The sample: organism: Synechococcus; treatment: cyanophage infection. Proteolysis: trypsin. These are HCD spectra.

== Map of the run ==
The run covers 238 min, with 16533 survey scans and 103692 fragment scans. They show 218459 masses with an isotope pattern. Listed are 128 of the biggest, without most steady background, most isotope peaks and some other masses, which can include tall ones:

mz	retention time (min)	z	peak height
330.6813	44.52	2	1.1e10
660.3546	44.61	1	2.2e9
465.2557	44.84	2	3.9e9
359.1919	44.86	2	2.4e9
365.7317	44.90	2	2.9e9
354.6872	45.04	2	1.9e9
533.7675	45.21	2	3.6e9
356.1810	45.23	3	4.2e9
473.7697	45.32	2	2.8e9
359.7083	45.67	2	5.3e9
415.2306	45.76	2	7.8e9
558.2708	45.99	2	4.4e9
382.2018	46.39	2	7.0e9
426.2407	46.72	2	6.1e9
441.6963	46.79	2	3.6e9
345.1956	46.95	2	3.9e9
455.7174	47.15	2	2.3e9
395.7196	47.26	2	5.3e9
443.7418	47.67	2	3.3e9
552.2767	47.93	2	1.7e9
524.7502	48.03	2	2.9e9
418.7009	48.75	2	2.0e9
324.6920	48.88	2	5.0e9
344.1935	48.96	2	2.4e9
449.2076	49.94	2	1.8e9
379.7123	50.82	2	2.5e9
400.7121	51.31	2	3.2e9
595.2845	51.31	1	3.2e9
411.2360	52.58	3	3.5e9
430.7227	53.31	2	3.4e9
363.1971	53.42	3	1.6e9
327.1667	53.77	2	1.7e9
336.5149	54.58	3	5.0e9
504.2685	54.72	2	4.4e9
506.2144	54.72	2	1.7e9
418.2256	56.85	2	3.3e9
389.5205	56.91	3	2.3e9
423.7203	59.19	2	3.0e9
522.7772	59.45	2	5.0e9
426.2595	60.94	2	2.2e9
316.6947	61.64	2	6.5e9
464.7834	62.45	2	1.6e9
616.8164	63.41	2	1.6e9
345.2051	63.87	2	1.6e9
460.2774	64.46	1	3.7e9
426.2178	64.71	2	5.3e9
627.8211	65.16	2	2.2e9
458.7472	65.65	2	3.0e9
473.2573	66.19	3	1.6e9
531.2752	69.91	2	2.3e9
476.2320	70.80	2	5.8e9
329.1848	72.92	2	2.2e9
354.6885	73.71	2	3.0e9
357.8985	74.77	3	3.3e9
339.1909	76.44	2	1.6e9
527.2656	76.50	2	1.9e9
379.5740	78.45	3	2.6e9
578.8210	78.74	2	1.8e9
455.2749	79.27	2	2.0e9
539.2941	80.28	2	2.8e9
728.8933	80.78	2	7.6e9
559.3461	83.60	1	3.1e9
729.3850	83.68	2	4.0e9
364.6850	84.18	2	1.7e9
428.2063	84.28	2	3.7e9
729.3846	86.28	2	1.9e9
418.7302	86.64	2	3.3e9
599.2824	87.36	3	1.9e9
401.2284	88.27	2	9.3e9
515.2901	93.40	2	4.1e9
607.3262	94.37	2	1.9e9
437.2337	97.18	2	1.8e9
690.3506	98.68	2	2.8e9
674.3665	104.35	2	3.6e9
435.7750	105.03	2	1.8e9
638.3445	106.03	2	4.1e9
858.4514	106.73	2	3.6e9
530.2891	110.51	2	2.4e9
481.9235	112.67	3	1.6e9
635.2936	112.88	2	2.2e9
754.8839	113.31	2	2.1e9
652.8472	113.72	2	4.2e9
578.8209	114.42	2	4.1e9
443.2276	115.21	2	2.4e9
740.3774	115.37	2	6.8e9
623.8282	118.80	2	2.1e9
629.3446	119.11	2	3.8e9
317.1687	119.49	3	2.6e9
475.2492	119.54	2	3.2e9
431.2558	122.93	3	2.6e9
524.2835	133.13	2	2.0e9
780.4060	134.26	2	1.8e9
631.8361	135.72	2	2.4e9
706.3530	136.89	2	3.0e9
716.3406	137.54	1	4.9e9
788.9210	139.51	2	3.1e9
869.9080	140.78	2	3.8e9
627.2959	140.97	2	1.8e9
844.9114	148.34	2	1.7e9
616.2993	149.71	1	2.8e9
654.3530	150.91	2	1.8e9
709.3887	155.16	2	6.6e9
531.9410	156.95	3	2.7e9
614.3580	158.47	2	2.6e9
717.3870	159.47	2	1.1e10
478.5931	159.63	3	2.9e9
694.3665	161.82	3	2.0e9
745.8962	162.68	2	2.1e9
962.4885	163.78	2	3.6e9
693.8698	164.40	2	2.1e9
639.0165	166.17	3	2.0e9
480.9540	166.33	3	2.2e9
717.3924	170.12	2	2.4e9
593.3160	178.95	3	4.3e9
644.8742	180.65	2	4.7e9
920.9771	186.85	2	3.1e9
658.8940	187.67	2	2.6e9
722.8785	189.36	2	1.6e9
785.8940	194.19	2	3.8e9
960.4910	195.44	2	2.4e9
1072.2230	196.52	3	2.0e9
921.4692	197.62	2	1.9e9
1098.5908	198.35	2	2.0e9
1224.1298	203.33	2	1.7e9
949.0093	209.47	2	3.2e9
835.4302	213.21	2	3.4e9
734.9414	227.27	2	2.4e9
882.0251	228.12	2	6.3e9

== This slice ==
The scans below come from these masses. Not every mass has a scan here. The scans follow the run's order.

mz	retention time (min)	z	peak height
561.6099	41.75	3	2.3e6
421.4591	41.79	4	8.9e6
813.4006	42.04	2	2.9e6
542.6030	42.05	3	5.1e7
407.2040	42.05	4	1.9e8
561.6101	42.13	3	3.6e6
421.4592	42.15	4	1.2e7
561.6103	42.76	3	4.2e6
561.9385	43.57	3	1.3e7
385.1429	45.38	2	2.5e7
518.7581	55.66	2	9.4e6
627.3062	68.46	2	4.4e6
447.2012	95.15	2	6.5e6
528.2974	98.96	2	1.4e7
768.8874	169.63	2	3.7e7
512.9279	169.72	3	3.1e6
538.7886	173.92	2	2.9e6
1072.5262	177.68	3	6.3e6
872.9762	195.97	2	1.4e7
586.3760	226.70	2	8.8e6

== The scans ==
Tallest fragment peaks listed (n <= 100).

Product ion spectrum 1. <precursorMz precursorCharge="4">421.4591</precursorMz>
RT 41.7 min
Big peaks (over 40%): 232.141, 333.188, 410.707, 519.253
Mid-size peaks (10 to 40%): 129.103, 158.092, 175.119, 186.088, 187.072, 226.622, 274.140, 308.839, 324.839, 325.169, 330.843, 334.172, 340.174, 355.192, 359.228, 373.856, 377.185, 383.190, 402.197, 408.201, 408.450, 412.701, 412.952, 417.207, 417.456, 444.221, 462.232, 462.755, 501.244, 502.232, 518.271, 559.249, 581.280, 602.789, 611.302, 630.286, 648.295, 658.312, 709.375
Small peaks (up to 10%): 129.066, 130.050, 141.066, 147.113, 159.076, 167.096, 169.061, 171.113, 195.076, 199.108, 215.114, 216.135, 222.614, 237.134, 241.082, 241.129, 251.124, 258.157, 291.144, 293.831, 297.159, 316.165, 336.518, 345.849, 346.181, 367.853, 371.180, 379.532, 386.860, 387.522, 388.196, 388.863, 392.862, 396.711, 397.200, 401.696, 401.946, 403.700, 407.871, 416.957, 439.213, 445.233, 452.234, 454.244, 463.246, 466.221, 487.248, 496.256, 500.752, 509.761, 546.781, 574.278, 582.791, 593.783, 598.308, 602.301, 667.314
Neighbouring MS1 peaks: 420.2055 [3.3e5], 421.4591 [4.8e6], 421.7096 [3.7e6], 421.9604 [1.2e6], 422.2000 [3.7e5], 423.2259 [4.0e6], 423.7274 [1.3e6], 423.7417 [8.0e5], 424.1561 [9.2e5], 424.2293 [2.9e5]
Sequence: TRH[Carbamidomethyl]EKPTQEGETGR
Match probability: 0.45
Competing matches: [Carbamidomethyl]-TRHEKPTQEGETGR, 0.25
Fragment annotation (top candidate): 333.188 = y3, 519.253 = y5, 232.141 = y2, 462.232 = y4, 648.295 = y6, 518.271 = b8²⁺, 501.244 = y5-H2O, 175.119 = y1, 417.207 = prec-NH3⁴⁺, 630.286 = y6-H2O, 226.622 = b3²⁺, 444.221 = y4-H2O, 581.280 = b4, 611.302 = b10²⁺, 602.789 = b10-NH3²⁺, 187.072 = internal-EG, 355.192 = b5²⁺, 158.092 = y1-NH3, 709.375 = b5, 417.456 = prec-NH3⁴⁺ M+1, 509.761 = b8-NH3²⁺, 582.791 = b9²⁺, 171.113 = internal-PT-CO, 316.165 = y3-NH3, 445.233 = b7-H2O²⁺, 454.244 = b7²⁺, 251.124 = y5-H2O²⁺, 169.061 = internal-EG-H2O, 167.096 = y3²⁺, 388.863 = b9³⁺, 159.076 = internal-TG, 574.278 = b9-NH3²⁺, 258.157 = b2, 215.114 = y2-NH3, 407.871 = b10³⁺, 241.129 = b2-NH3, 222.614 = y4-H2O²⁺, 602.301 = b10-H2O²⁺, 346.181 = b8³⁺ M+1, 452.234 = b3, 291.144 = b4²⁺, 141.066 = internal-TG-H2O, 416.957 = prec-H2O⁴⁺, 667.314 = b11-NH3²⁺, 345.849 = b8³⁺, 199.108 = internal-PT

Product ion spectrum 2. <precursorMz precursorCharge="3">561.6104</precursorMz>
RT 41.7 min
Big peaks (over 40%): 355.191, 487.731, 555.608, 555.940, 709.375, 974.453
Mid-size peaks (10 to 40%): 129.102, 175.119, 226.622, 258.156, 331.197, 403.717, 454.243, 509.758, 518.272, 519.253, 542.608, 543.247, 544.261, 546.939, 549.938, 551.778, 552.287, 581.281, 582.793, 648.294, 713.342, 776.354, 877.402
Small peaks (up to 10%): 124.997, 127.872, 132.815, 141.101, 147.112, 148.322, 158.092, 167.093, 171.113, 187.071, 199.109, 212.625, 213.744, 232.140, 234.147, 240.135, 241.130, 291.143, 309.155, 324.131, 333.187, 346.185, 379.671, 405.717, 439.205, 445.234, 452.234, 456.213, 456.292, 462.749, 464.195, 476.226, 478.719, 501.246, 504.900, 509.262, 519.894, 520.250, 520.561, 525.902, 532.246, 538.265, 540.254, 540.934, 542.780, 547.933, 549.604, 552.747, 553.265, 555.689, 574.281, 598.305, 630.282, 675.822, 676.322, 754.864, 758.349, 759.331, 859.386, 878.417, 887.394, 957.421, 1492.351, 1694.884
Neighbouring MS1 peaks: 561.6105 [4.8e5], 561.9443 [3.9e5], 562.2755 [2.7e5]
Sequence: TRH[Carbamidomethyl]EKPTQEGETGR
Match probability: 0.90
Fragment annotation: 555.940 = prec-NH3³⁺, 355.191 = b5²⁺, 555.608 = prec-H2O³⁺, 487.731 = y9²⁺, 974.453 = y9, 709.375 = b5, 519.253 = y5, 648.294 = y6, 776.354 = y7, 581.281 = b4, 175.119 = y1, 877.402 = y8, 518.272 = b8²⁺, 454.243 = b7²⁺, 226.622 = b3²⁺, 403.717 = b6²⁺, 582.793 = b9²⁺, 713.342 = y12²⁺, 509.758 = b8-NH3²⁺, 551.778 = y10²⁺, 258.156 = b2, 241.130 = b2-NH3, 333.187 = y3, 452.234 = b3, 445.234 = b7-H2O²⁺, 199.109 = internal-PT, 158.092 = y1-NH3, 759.331 = y7-NH3, 676.322 = b11²⁺ M+1, 291.143 = b4²⁺, 171.113 = internal-PT-CO, 675.822 = b11²⁺, 630.282 = y6-H2O, 754.864 = b13²⁺, 379.671 = y7-H2O²⁺, 346.185 = b5-H2O²⁺, 501.246 = y5-H2O, 758.349 = y7-H2O, 232.140 = y2, 574.281 = b9-NH3²⁺, 456.213 = internal-PTQE, 957.421 = y9-NH3, 439.205 = y8²⁺, 509.262 = b8-H2O²⁺, 859.386 = y8-H2O, 187.071 = internal-EG, 324.131 = internal-H[Carbamidomethyl]E

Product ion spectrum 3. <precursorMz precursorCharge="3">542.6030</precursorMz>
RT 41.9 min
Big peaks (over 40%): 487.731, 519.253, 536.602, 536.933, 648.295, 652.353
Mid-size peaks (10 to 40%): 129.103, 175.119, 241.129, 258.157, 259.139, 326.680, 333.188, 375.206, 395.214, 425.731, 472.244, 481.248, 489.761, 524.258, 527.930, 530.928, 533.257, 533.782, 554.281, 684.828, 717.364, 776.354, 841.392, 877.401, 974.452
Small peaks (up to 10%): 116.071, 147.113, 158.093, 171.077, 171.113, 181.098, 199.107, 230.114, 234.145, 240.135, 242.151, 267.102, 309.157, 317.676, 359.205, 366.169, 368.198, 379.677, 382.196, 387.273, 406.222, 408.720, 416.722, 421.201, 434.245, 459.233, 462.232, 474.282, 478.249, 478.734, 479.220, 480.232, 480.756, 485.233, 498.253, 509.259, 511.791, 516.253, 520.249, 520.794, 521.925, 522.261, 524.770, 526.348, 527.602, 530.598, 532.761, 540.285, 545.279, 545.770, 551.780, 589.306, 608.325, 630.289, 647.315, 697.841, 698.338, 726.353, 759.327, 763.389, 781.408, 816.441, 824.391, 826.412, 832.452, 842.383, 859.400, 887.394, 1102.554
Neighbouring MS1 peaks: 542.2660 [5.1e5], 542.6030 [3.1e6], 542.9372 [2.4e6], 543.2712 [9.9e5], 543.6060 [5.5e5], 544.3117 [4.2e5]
Relative to scan 2, the neutral mass is about 57.02 Da lighter. Recurring here: that scan's y3, y5, y6, y7, y8, y9, y9²⁺ and y10²⁺. Moved by the same mass, divided by the ion's charge: scan 2's b3 to 395.214, b4 to 524.258, b5 to 652.353, b5²⁺ to 326.680, b6²⁺ to 375.206.
Sequence: TRHEKPTQEGETGR
Match probability: 0.99
Fragment annotation: 536.933 = prec-NH3³⁺, 536.602 = prec-H2O³⁺, 652.353 = b5, 487.731 = y9²⁺, 519.253 = y5, 648.295 = y6, 524.258 = b4, 776.354 = y7, 326.680 = b5²⁺, 974.452 = y9, 877.401 = y8, 489.761 = b8²⁺, 425.731 = b7²⁺, 554.281 = b9²⁺, 333.188 = y3, 175.119 = y1, 375.206 = b6²⁺, 395.214 = b3, 241.129 = b2-NH3, 684.828 = y12²⁺, 258.157 = b2, 481.248 = b8-NH3²⁺, 551.780 = y10²⁺, 479.220 = y9-NH3²⁺, 759.327 = y7-NH3, 199.107 = internal-PT, 416.722 = b7-H2O²⁺, 647.315 = b11²⁺, 545.770 = b9-NH3²⁺, 379.677 = y7-H2O²⁺, 462.232 = y4, 171.113 = internal-PT-CO, 630.289 = y6-H2O, 480.756 = b8-H2O²⁺, 158.093 = y1-NH3, 726.353 = b13²⁺, 181.098 = internal-PT-H2O, 317.676 = b5-H2O²⁺, 859.400 = y8-H2O, 230.114 = internal-TQ, 698.338 = b12²⁺ M+1, 697.841 = b12²⁺, 1102.554 = y10, 545.279 = b9-H2O²⁺

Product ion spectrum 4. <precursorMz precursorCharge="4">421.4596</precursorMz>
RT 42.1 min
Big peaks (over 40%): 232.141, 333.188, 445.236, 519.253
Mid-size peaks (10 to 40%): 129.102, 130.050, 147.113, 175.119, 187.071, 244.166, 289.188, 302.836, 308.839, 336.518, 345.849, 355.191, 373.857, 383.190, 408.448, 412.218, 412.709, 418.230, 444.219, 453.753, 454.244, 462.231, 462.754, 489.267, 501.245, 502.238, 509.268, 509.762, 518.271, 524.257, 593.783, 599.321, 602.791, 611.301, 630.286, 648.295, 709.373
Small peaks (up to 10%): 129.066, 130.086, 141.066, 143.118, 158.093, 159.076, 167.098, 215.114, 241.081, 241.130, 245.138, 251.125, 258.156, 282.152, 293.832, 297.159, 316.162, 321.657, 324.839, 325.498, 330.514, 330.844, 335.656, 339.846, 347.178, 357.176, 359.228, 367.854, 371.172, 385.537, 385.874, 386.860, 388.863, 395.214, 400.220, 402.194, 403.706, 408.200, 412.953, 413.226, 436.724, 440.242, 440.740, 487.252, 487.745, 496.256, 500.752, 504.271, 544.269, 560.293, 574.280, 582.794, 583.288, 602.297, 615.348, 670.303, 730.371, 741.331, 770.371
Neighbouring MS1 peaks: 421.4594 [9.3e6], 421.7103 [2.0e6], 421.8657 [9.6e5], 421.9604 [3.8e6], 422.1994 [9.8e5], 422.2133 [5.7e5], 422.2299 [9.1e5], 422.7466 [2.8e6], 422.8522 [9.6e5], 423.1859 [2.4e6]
Sequence: no peptide assigned

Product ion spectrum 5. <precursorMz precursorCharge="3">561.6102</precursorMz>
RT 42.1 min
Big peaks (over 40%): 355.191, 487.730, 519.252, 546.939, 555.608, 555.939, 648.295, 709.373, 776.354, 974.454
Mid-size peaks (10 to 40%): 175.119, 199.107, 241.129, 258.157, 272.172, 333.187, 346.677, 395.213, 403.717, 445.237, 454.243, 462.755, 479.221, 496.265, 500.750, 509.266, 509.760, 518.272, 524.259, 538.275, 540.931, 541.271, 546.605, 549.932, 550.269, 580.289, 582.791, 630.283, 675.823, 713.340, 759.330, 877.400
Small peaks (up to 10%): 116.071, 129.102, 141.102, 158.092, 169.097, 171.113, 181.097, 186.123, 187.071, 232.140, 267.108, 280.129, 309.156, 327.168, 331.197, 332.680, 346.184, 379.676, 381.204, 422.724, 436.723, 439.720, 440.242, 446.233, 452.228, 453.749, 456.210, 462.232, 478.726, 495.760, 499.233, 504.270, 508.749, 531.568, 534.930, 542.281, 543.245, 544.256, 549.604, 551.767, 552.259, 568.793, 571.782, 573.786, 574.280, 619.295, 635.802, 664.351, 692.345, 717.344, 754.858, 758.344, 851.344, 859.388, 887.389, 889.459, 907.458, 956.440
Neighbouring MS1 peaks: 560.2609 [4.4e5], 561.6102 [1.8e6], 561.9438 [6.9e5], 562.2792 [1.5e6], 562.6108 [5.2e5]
The same precursor as scan 2 and at about the same time. A modification may sit on another residue here, which would move the fragments between the two sites. Shared peaks include scan 2's y3, y5, y6, y7, y8, y9, y9²⁺ and y12²⁺.
Sequence: TRHEK[Carbamidomethyl]PTQEGETGR
Match probability: 0.90
Fragment annotation: 555.939 = prec-NH3³⁺, 709.373 = b5, 555.608 = prec-H2O³⁺, 519.252 = y5, 648.295 = y6, 355.191 = b5²⁺, 487.730 = y9²⁺, 974.454 = y9, 776.354 = y7, 445.237 = b7-H2O²⁺, 877.400 = y8, 346.677 = b5-NH3²⁺, 333.187 = y3, 524.259 = b4, 582.791 = b9²⁺, 509.266 = b8-H2O²⁺, 580.289 = y10²⁺, 454.243 = b7²⁺, 713.340 = y12²⁺, 395.213 = b3, 518.272 = b8²⁺, 759.330 = y7-NH3, 175.119 = y1, 241.129 = b2-NH3, 509.760 = b8-NH3²⁺, 258.157 = b2, 675.823 = b11²⁺, 403.717 = b6²⁺, 630.283 = y6-H2O, 199.107 = internal-PT, 496.265 = a4, 479.221 = y9-NH3²⁺, 232.140 = y2, 379.676 = y7-H2O²⁺, 462.232 = y4, 456.210 = internal-PTQE, 309.156 = internal-PTQ-H2O, 171.113 = internal-PT-CO, 346.184 = b5-H2O²⁺, 181.097 = internal-PT-H2O, 859.388 = y8-H2O, 692.345 = b5-NH3, 956.440 = y9-H2O, 187.071 = internal-EG, 573.786 = b9-H2O²⁺, 158.092 = y1-NH3, 478.726 = y9-H2O²⁺, 267.108 = internal-HE, 717.344 = b12-H2O²⁺, 635.802 = y11-H2O²⁺, 327.168 = internal-PTQ, 889.459 = b7-H2O, 574.280 = b9-NH3²⁺, 758.344 = y7-H2O, 452.228 = internal-HEK[Carbamidomethyl], 754.858 = b13²⁺

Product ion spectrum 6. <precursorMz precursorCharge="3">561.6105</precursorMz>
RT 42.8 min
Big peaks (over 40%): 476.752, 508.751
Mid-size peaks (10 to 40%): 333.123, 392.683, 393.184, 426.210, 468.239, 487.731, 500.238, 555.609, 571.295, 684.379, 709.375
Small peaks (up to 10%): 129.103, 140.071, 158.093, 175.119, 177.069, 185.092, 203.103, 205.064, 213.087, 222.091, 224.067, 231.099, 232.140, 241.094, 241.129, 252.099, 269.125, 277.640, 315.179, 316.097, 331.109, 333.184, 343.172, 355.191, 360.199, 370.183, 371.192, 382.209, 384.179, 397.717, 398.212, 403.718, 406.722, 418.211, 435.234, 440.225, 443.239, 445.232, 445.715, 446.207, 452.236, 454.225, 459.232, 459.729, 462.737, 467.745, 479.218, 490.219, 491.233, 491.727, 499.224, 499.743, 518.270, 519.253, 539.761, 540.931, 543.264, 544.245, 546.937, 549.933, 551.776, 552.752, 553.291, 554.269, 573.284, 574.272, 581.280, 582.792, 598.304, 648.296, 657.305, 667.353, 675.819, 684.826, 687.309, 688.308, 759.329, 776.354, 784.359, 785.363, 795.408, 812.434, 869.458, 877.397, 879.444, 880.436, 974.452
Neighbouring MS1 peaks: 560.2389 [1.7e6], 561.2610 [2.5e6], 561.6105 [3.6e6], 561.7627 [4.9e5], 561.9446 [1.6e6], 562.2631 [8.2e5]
Sequence: TRH[Carbamidomethyl]EKPTQEGETGR
Match probability: 0.40
Competing matches: [Carbamidomethyl]-TRHEKPTQEGETGR, 0.30
Fragment annotation (top candidate): 555.609 = prec-H2O³⁺, 709.375 = b5, 487.731 = y9²⁺, 519.253 = y5, 355.191 = b5²⁺, 648.296 = y6, 974.452 = y9, 581.280 = b4, 776.354 = y7, 175.119 = y1, 877.397 = y8, 574.272 = b9-NH3²⁺, 241.129 = b2-NH3, 232.140 = y2, 518.270 = b8²⁺, 333.184 = y3, 551.776 = y10²⁺, 582.792 = b9²⁺, 675.819 = b11²⁺, 479.218 = y9-NH3²⁺, 403.718 = b6²⁺, 445.232 = b7-H2O²⁺, 452.236 = b3, 158.093 = y1-NH3, 543.264 = y10-NH3²⁺, 315.179 = y3-H2O, 759.329 = y7-NH3

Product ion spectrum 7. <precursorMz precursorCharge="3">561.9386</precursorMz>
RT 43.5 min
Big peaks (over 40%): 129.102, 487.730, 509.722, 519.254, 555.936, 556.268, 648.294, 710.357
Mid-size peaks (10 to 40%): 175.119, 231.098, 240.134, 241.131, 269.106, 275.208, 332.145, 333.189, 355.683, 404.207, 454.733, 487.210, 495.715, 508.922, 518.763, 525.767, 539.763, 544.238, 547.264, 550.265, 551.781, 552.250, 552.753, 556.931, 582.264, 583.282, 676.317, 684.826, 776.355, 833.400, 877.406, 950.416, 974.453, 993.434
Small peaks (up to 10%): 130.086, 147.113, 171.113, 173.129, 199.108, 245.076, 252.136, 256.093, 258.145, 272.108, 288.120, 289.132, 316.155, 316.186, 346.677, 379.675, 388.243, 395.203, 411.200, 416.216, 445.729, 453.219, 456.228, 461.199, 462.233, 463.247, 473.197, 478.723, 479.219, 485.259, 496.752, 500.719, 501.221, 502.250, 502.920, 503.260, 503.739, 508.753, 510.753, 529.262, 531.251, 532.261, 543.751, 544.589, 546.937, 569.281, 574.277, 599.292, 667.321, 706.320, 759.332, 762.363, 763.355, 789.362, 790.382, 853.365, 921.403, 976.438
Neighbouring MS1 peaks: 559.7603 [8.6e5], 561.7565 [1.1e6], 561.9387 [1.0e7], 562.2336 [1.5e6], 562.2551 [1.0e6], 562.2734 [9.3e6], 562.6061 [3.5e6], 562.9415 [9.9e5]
Sequence: unidentified

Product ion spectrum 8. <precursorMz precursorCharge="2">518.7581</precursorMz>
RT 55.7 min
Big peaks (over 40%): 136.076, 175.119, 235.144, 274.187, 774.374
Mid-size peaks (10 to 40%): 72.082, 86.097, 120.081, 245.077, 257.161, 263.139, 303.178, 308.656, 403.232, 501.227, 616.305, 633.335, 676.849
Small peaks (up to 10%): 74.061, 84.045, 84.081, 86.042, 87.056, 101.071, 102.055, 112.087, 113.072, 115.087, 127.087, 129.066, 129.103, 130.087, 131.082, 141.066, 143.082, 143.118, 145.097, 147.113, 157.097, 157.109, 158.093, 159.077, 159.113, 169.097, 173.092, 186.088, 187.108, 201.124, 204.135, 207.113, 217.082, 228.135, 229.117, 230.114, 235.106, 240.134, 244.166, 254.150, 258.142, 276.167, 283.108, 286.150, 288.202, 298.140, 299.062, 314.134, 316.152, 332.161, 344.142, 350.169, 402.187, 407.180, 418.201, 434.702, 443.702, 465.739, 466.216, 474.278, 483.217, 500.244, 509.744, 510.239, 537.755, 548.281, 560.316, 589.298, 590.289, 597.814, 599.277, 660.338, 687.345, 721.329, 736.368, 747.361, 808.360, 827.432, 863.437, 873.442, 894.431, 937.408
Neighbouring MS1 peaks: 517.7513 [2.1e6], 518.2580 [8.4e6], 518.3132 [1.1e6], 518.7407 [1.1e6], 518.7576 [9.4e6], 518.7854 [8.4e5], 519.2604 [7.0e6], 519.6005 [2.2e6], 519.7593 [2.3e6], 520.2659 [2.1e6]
Sequence: YVSAPTDQR
Match probability: 0.99
Fragment annotation: 235.144 = a2, 774.374 = y7, 136.076 = imm(Y), 175.119 = y1, 616.305 = y5, 72.082 = imm(V), 303.178 = y2, 263.139 = b2, 308.656 = y5²⁺, 332.161 = b3-H2O, 101.071 = imm(Q), 687.345 = y6, 131.082 = internal-SA-CO, 350.169 = b3, 159.077 = internal-SA, 158.093 = y1-NH3, 84.045 = imm(Q-NH3), 187.108 = internal-VS, 74.061 = imm(T), 873.442 = y8, 159.113 = internal-VS-CO, 112.087 = imm(R-NH3), 240.134 = internal-VSA-H2O, 169.097 = internal-AP, 510.239 = prec-NH3²⁺, 599.277 = y5-NH3, 258.142 = internal-VSA, 314.134 = internal-PTD, 418.201 = y3, 157.109 = y1-H2O, 217.082 = internal-TD, 286.150 = y2-NH3, 141.066 = internal-SA-H2O

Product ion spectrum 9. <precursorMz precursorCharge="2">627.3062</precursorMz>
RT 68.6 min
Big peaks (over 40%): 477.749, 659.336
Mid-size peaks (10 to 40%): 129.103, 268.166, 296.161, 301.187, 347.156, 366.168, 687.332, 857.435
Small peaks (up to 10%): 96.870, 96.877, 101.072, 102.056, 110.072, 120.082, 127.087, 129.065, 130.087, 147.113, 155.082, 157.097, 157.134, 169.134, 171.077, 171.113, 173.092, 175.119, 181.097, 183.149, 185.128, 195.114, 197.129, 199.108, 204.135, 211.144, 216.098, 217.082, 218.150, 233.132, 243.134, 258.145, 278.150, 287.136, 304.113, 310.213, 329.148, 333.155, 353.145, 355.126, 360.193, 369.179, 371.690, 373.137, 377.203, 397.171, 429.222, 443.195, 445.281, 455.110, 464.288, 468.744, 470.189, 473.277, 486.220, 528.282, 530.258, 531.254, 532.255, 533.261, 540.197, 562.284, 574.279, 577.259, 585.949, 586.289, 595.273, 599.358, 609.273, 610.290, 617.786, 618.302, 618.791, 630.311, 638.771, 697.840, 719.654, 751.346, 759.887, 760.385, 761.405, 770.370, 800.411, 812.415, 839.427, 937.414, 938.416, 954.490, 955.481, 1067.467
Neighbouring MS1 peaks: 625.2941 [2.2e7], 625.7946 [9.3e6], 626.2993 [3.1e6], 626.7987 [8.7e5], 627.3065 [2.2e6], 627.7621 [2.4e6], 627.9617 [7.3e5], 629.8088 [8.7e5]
Sequence: [Gln->pyro-Glu]-QSTPPTPGQTEK
Match probability: 0.99
Fragment annotation: 477.749 = y9²⁺, 659.336 = y6, 857.435 = y8, 296.161 = internal-TPP, 129.103 = y1-H2O, 468.744 = y9-H2O²⁺, 278.150 = internal-TPP-H2O, 147.113 = y1, 954.490 = y9, 760.385 = y7, 155.082 = internal-PG, 429.222 = y8²⁺, 171.113 = internal-TP-CO, 595.273 = b6, 101.072 = imm(Q), 199.108 = internal-TP, 130.087 = y1-NH3, 618.791 = prec-NH3²⁺, 839.427 = y8-H2O, 377.203 = y3, 397.171 = b4, 618.302 = prec-H2O²⁺, 562.284 = y5, 369.179 = a4, 181.097 = internal-TP-H2O, 127.087 = internal-PG-CO, 171.077 = a2, 577.259 = b6-H2O, 102.056 = imm(E), 287.136 = internal-GQT, 258.145 = y2-H2O, 195.114 = internal-PP, 371.690 = y7-H2O²⁺

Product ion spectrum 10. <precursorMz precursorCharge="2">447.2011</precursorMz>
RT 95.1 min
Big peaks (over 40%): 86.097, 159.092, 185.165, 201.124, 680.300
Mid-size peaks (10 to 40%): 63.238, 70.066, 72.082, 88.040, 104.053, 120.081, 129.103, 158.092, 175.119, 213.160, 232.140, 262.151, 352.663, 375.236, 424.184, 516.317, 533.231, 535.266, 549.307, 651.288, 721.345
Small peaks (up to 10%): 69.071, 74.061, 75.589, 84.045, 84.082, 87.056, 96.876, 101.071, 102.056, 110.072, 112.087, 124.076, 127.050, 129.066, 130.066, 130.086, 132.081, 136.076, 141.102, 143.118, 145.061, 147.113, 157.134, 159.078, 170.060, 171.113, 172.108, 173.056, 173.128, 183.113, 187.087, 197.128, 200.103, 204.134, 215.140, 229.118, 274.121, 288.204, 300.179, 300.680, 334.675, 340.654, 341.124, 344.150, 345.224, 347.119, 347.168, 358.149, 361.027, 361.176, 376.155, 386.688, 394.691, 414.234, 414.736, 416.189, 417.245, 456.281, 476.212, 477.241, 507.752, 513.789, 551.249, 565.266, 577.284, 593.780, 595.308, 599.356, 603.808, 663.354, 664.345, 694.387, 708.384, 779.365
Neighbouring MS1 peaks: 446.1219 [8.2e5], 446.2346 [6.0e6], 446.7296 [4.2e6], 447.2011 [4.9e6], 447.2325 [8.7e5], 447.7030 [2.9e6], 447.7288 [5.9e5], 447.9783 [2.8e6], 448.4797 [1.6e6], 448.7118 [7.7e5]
Sequence: GDWC[Carbamidomethyl]ISR
Match probability: 0.70
Fragment annotation: 86.097 = imm(L/I), 159.092 = imm(W), 535.266 = y4, 375.236 = y3, 175.119 = y1, 352.663 = y5-NH3²⁺, 262.151 = y2, 88.040 = imm(D), 158.092 = y1-NH3, 721.345 = y5, 145.061 = a2, 361.176 = y5²⁺, 173.056 = b2, 112.087 = imm(R-NH3), 341.124 = b3-H2O
Another precursor seems to contribute: LVFGEDGR (2+, m/z 446.73): 213.160 = b2, 232.140 = y2, 347.168 = y3, 476.212 = y4, 533.231 = y5, 680.300 = y6, 779.365 = y7

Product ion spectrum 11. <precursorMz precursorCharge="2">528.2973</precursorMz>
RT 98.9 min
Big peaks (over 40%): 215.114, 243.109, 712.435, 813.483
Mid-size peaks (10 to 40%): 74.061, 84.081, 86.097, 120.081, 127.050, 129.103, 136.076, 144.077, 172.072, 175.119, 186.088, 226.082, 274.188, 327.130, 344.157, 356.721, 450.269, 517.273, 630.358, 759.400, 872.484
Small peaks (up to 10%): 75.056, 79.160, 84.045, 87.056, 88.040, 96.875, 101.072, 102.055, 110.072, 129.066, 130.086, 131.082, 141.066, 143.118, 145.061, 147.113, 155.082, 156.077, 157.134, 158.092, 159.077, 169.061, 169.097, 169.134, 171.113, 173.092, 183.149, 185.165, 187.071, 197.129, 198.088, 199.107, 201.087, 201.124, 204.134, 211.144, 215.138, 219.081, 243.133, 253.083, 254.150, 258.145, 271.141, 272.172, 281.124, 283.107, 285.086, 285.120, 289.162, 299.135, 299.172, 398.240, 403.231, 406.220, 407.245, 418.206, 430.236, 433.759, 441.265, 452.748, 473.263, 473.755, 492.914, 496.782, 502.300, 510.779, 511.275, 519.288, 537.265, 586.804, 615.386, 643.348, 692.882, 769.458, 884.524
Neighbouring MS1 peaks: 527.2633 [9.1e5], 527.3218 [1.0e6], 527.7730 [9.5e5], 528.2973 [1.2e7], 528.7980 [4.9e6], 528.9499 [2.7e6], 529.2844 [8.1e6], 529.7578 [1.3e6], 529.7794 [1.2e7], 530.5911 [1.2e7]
Sequence: [Carbamidomethyl]-NATPLVEVR
Match probability: 0.75
Fragment annotation: 712.435 = y6, 243.109 = b2, 813.483 = y7, 215.114 = a2, 86.097 = imm(L/I), 356.721 = y6²⁺, 226.082 = b2-NH3, 327.130 = b3-NH3, 175.119 = y1, 274.188 = y2, 172.072 = b1, 144.077 = a1, 344.157 = b3, 74.061 = imm(T), 403.231 = y3, 502.300 = y4, 173.092 = internal-AT, 615.386 = y5, 84.045 = imm(E-H2O), 183.149 = internal-PL-CO, 102.055 = imm(E), 519.288 = prec-H2O²⁺, 211.144 = internal-PL, 158.092 = y1-NH3, 537.265 = b5-NH3, 433.759 = y8-H2O²⁺, 199.107 = internal-TP, 171.113 = internal-TP-CO, 884.524 = y8, 155.082 = internal-AT-H2O, 407.245 = y7²⁺, 87.056 = imm(N), 398.240 = y7-H2O²⁺

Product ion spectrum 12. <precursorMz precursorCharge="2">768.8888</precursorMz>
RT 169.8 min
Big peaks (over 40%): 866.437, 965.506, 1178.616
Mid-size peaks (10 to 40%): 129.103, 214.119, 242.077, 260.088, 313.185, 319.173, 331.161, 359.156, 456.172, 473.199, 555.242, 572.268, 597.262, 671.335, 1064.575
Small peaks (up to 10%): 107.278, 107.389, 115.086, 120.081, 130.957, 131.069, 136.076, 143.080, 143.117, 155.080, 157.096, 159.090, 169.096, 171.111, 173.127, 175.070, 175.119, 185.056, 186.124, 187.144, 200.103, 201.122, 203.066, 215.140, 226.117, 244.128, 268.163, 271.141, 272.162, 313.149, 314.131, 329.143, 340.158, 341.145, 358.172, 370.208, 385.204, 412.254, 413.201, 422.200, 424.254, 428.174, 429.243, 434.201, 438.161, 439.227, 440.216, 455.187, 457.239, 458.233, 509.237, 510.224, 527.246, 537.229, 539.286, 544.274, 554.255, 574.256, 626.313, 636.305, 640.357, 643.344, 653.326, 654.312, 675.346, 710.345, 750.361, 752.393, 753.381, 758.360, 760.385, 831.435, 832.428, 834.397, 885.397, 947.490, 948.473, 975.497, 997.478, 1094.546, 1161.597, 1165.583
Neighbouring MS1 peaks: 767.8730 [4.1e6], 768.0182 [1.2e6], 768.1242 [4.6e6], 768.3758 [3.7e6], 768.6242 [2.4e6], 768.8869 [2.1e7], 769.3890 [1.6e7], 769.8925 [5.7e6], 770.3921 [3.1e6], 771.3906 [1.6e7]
Sequence: DSGVNVVVGLYDGSR
Match probability: 0.99
Fragment annotation: 965.506 = y9, 866.437 = y8, 1178.616 = y11, 572.268 = b6, 319.173 = y3, 242.077 = b3-H2O, 260.088 = b3, 331.161 = a4, 1064.575 = y10, 456.172 = b5-NH3, 555.242 = b6-NH3, 473.199 = b5, 597.262 = y5, 359.156 = b4, 671.335 = b7, 214.119 = internal-VN, 129.103 = internal-GV-CO, 313.185 = internal-VNV, 271.141 = internal-GVN, 710.345 = y6, 654.312 = b7-NH3, 175.119 = y1, 185.056 = b2-H2O, 186.124 = internal-VN-CO, 554.255 = b6-H2O, 434.201 = y4, 455.187 = b5-H2O, 544.274 = a6, 653.326 = b7-H2O, 370.208 = internal-GVNV, 341.145 = b4-H2O, 136.076 = imm(Y), 358.172 = internal-SGVN, 948.473 = y9-NH3, 947.490 = y9-H2O, 203.066 = b2, 643.344 = a7, 753.381 = b8-NH3, 244.128 = internal-SGV, 1161.597 = y11-NH3, 226.117 = internal-SGV-H2O, 752.393 = b8-H2O, 175.070 = a2, 157.096 = internal-GV, 143.117 = internal-GL-CO, 412.254 = internal-VNVV, 171.111 = internal-GL

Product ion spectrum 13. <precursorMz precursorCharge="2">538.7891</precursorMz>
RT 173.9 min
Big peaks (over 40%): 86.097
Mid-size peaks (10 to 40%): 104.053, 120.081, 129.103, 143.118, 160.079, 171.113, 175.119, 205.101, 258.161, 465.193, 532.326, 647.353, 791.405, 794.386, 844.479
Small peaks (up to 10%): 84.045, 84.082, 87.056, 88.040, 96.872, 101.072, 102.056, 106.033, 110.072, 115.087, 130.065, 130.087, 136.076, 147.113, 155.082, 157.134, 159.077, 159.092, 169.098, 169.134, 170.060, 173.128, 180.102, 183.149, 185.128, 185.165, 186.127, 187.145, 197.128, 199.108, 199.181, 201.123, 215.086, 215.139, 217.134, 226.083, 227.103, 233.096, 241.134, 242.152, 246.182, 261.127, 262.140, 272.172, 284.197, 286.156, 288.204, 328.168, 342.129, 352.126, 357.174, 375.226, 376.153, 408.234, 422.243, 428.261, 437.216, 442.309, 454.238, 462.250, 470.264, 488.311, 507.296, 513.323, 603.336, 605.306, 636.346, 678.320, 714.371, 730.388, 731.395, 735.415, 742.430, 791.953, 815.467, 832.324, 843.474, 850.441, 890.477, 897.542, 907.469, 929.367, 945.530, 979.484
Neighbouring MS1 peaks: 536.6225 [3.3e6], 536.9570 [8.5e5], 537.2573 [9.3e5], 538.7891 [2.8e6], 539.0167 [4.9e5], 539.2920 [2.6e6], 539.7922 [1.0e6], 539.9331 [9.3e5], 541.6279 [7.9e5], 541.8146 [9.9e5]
Sequence: MTLQDLIDK
Match probability: 0.99
Fragment annotation: 86.097 = imm(L/I), 104.053 = imm(M), 844.479 = y7, 129.103 = y1-H2O, 205.101 = a2, 731.395 = y6, 233.096 = b2, 945.530 = y8, 147.113 = y1, 84.045 = imm(Q-NH3), 84.082 = imm(K-NH3), 101.072 = imm(Q), 603.336 = y5, 215.086 = b2-H2O, 262.140 = y2, 328.168 = b3-H2O, 375.226 = y3, 130.087 = y1-NH3, 714.371 = y6-NH3, 88.040 = imm(D), 488.311 = y4, 470.264 = internal-LQDL
Another precursor seems to contribute: WVITDWTR (2+, m/z 538.78): 175.119 = y1, 286.156 = b2, 462.250 = y3, 678.320 = y5, 791.405 = y6, 890.477 = y7

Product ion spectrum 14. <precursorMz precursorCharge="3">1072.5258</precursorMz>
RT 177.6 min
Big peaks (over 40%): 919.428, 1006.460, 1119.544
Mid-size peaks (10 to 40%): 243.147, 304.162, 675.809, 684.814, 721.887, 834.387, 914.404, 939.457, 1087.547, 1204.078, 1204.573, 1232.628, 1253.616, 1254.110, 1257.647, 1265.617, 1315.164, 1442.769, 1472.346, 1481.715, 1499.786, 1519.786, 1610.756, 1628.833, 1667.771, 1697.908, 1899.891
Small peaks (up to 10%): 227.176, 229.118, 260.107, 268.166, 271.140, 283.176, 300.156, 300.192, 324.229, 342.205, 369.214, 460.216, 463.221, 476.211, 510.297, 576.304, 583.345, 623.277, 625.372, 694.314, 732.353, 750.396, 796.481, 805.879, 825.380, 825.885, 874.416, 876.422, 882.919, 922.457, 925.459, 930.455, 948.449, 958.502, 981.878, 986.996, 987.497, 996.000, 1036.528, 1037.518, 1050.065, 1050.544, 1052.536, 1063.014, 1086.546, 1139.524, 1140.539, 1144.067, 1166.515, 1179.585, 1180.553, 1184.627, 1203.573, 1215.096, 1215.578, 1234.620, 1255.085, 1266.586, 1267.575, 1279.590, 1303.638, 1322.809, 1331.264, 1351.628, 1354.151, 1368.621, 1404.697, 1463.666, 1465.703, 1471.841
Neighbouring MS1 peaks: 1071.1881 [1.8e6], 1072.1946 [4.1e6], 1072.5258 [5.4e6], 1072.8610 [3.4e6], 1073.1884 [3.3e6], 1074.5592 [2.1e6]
Sequence: [Acetyl]-MQVEQM[Oxidation]QSPQGATIEGPLLISPQAFGDER
Match probability: 0.70
Competing matches: [Acetyl]-M[Oxidation]QVEQMQSPQGATIEGPLLISPQAFGDER, 0.20
Fragment annotation (top candidate): 1006.460 = y9, 1119.544 = y10, 919.428 = y8, 1499.786 = y14, 1232.628 = y11, 1442.769 = y13, 304.162 = y2, 1628.833 = y15, 721.887 = y13²⁺, 300.156 = internal-IEG, 476.211 = y4, 268.166 = internal-GPL, 324.229 = internal-PLL, 750.396 = y14²⁺, 694.314 = y6, 623.277 = y5, 460.216 = y8²⁺

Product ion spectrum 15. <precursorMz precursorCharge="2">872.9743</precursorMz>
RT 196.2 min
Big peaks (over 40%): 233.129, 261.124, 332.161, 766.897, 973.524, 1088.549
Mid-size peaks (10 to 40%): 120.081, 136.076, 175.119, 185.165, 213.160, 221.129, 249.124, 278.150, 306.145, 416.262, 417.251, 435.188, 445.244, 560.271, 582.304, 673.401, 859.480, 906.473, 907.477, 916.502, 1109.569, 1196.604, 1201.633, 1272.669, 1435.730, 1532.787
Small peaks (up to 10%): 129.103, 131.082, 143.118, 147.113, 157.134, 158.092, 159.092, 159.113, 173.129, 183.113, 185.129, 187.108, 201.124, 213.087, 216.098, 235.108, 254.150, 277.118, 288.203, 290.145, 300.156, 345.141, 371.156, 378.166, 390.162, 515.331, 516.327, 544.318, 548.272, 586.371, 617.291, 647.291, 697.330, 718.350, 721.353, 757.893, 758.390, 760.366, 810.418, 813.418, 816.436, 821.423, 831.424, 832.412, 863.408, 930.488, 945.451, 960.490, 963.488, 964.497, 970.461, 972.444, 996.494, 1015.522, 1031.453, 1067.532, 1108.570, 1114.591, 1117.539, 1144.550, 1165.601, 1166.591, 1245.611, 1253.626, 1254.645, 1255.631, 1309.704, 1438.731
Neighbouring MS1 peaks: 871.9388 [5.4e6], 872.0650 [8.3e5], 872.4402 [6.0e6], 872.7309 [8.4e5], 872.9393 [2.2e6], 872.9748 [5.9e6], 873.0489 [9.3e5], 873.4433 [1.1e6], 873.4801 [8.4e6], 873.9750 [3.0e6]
Sequence: LVPYALDGGWSAVQLR
Match probability: 0.99
Fragment annotation: 766.897 = y14²⁺, 1088.549 = y10, 332.161 = internal-PYA, 973.524 = y9, 233.129 = internal-PY-CO, 261.124 = internal-PY, 1201.633 = y11, 1272.669 = y12, 560.271 = internal-PYALD, 673.401 = y6, 1532.787 = y14, 185.165 = a2, 445.244 = internal-PYAL, 175.119 = y1, 416.262 = y3, 916.502 = y8, 859.480 = y7, 213.160 = b2, 1435.730 = y13, 136.076 = imm(Y), 159.092 = imm(W), 586.371 = y5, 288.203 = y2, 758.390 = y14-NH3²⁺, 757.893 = y14-H2O²⁺, 515.331 = y4, 816.436 = y15²⁺, 544.318 = b5, 157.134 = internal-AL-CO, 235.108 = internal-YA, 158.092 = y1-NH3, 185.129 = internal-AL, 300.156 = internal-ALD, 617.291 = internal-PYALDG

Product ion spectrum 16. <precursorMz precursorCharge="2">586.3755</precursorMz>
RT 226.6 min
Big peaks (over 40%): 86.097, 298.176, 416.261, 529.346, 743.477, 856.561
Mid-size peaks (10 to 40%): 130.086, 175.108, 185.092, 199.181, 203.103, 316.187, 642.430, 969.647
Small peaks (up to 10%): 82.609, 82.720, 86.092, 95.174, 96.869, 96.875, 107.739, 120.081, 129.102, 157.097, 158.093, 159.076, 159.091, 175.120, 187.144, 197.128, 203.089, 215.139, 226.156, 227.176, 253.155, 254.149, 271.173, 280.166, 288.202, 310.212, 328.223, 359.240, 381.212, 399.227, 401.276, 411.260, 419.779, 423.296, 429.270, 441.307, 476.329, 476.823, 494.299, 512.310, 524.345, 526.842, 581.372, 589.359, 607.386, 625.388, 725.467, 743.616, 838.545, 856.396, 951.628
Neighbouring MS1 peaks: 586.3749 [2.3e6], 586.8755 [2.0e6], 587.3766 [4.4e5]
Sequence: TTLLTLIGALR
Match probability: 0.99
Fragment annotation: 743.477 = y7, 298.176 = b3-H2O, 856.561 = y8, 86.097 = imm(L/I), 529.346 = y5, 416.261 = y4, 642.430 = y6, 969.647 = y9, 203.103 = b2, 185.092 = b2-H2O, 316.187 = b3, 175.108 = a2, 199.181 = internal-LL-CO, 215.139 = internal-TL, 328.223 = internal-TLL, 512.310 = b5-H2O, 429.270 = b4, 175.120 = y1, 227.176 = internal-LL, 411.260 = b4-H2O, 310.212 = internal-TLL-H2O, 625.388 = b6-H2O, 187.144 = internal-TL-CO, 359.240 = y3, 838.545 = y8-H2O, 951.628 = y9-H2O, 401.276 = a4, 288.202 = y2, 419.779 = y8-H2O²⁺, 197.128 = internal-TL-H2O, 441.307 = internal-LLTL, 725.467 = y7-H2O, 526.842 = y10-H2O²⁺, 271.173 = y2-NH3, 158.093 = y1-NH3

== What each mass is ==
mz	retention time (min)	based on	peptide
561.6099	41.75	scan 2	TRH[Carbamidomethyl]EKPTQEGETGR
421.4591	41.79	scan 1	TRH[Carbamidomethyl]EKPTQEGETGR (only a guess)
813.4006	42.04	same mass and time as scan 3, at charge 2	TRHEKPTQEGETGR
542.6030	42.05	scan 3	TRHEKPTQEGETGR
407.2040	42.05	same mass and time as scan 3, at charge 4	TRHEKPTQEGETGR
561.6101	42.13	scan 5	TRHEK[Carbamidomethyl]PTQEGETGR
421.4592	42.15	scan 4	unassigned
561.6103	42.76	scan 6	TRH[Carbamidomethyl]EKPTQEGETGR (only a guess)
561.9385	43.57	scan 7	unassigned
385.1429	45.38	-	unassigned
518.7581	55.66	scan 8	YVSAPTDQR
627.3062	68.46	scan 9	[Gln->pyro-Glu]-QSTPPTPGQTEK
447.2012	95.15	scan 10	GDWC[Carbamidomethyl]ISR (uncertain)
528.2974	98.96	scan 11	[Carbamidomethyl]-NATPLVEVR (uncertain)
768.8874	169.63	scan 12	DSGVNVVVGLYDGSR
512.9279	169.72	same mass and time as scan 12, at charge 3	DSGVNVVVGLYDGSR
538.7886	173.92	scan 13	MTLQDLIDK
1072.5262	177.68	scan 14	[Acetyl]-MQVEQM[Oxidation]QSPQGATIEGPLLISPQAFGDER (site uncertain)
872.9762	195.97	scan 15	LVPYALDGGWSAVQLR
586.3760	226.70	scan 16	TTLLTLIGALR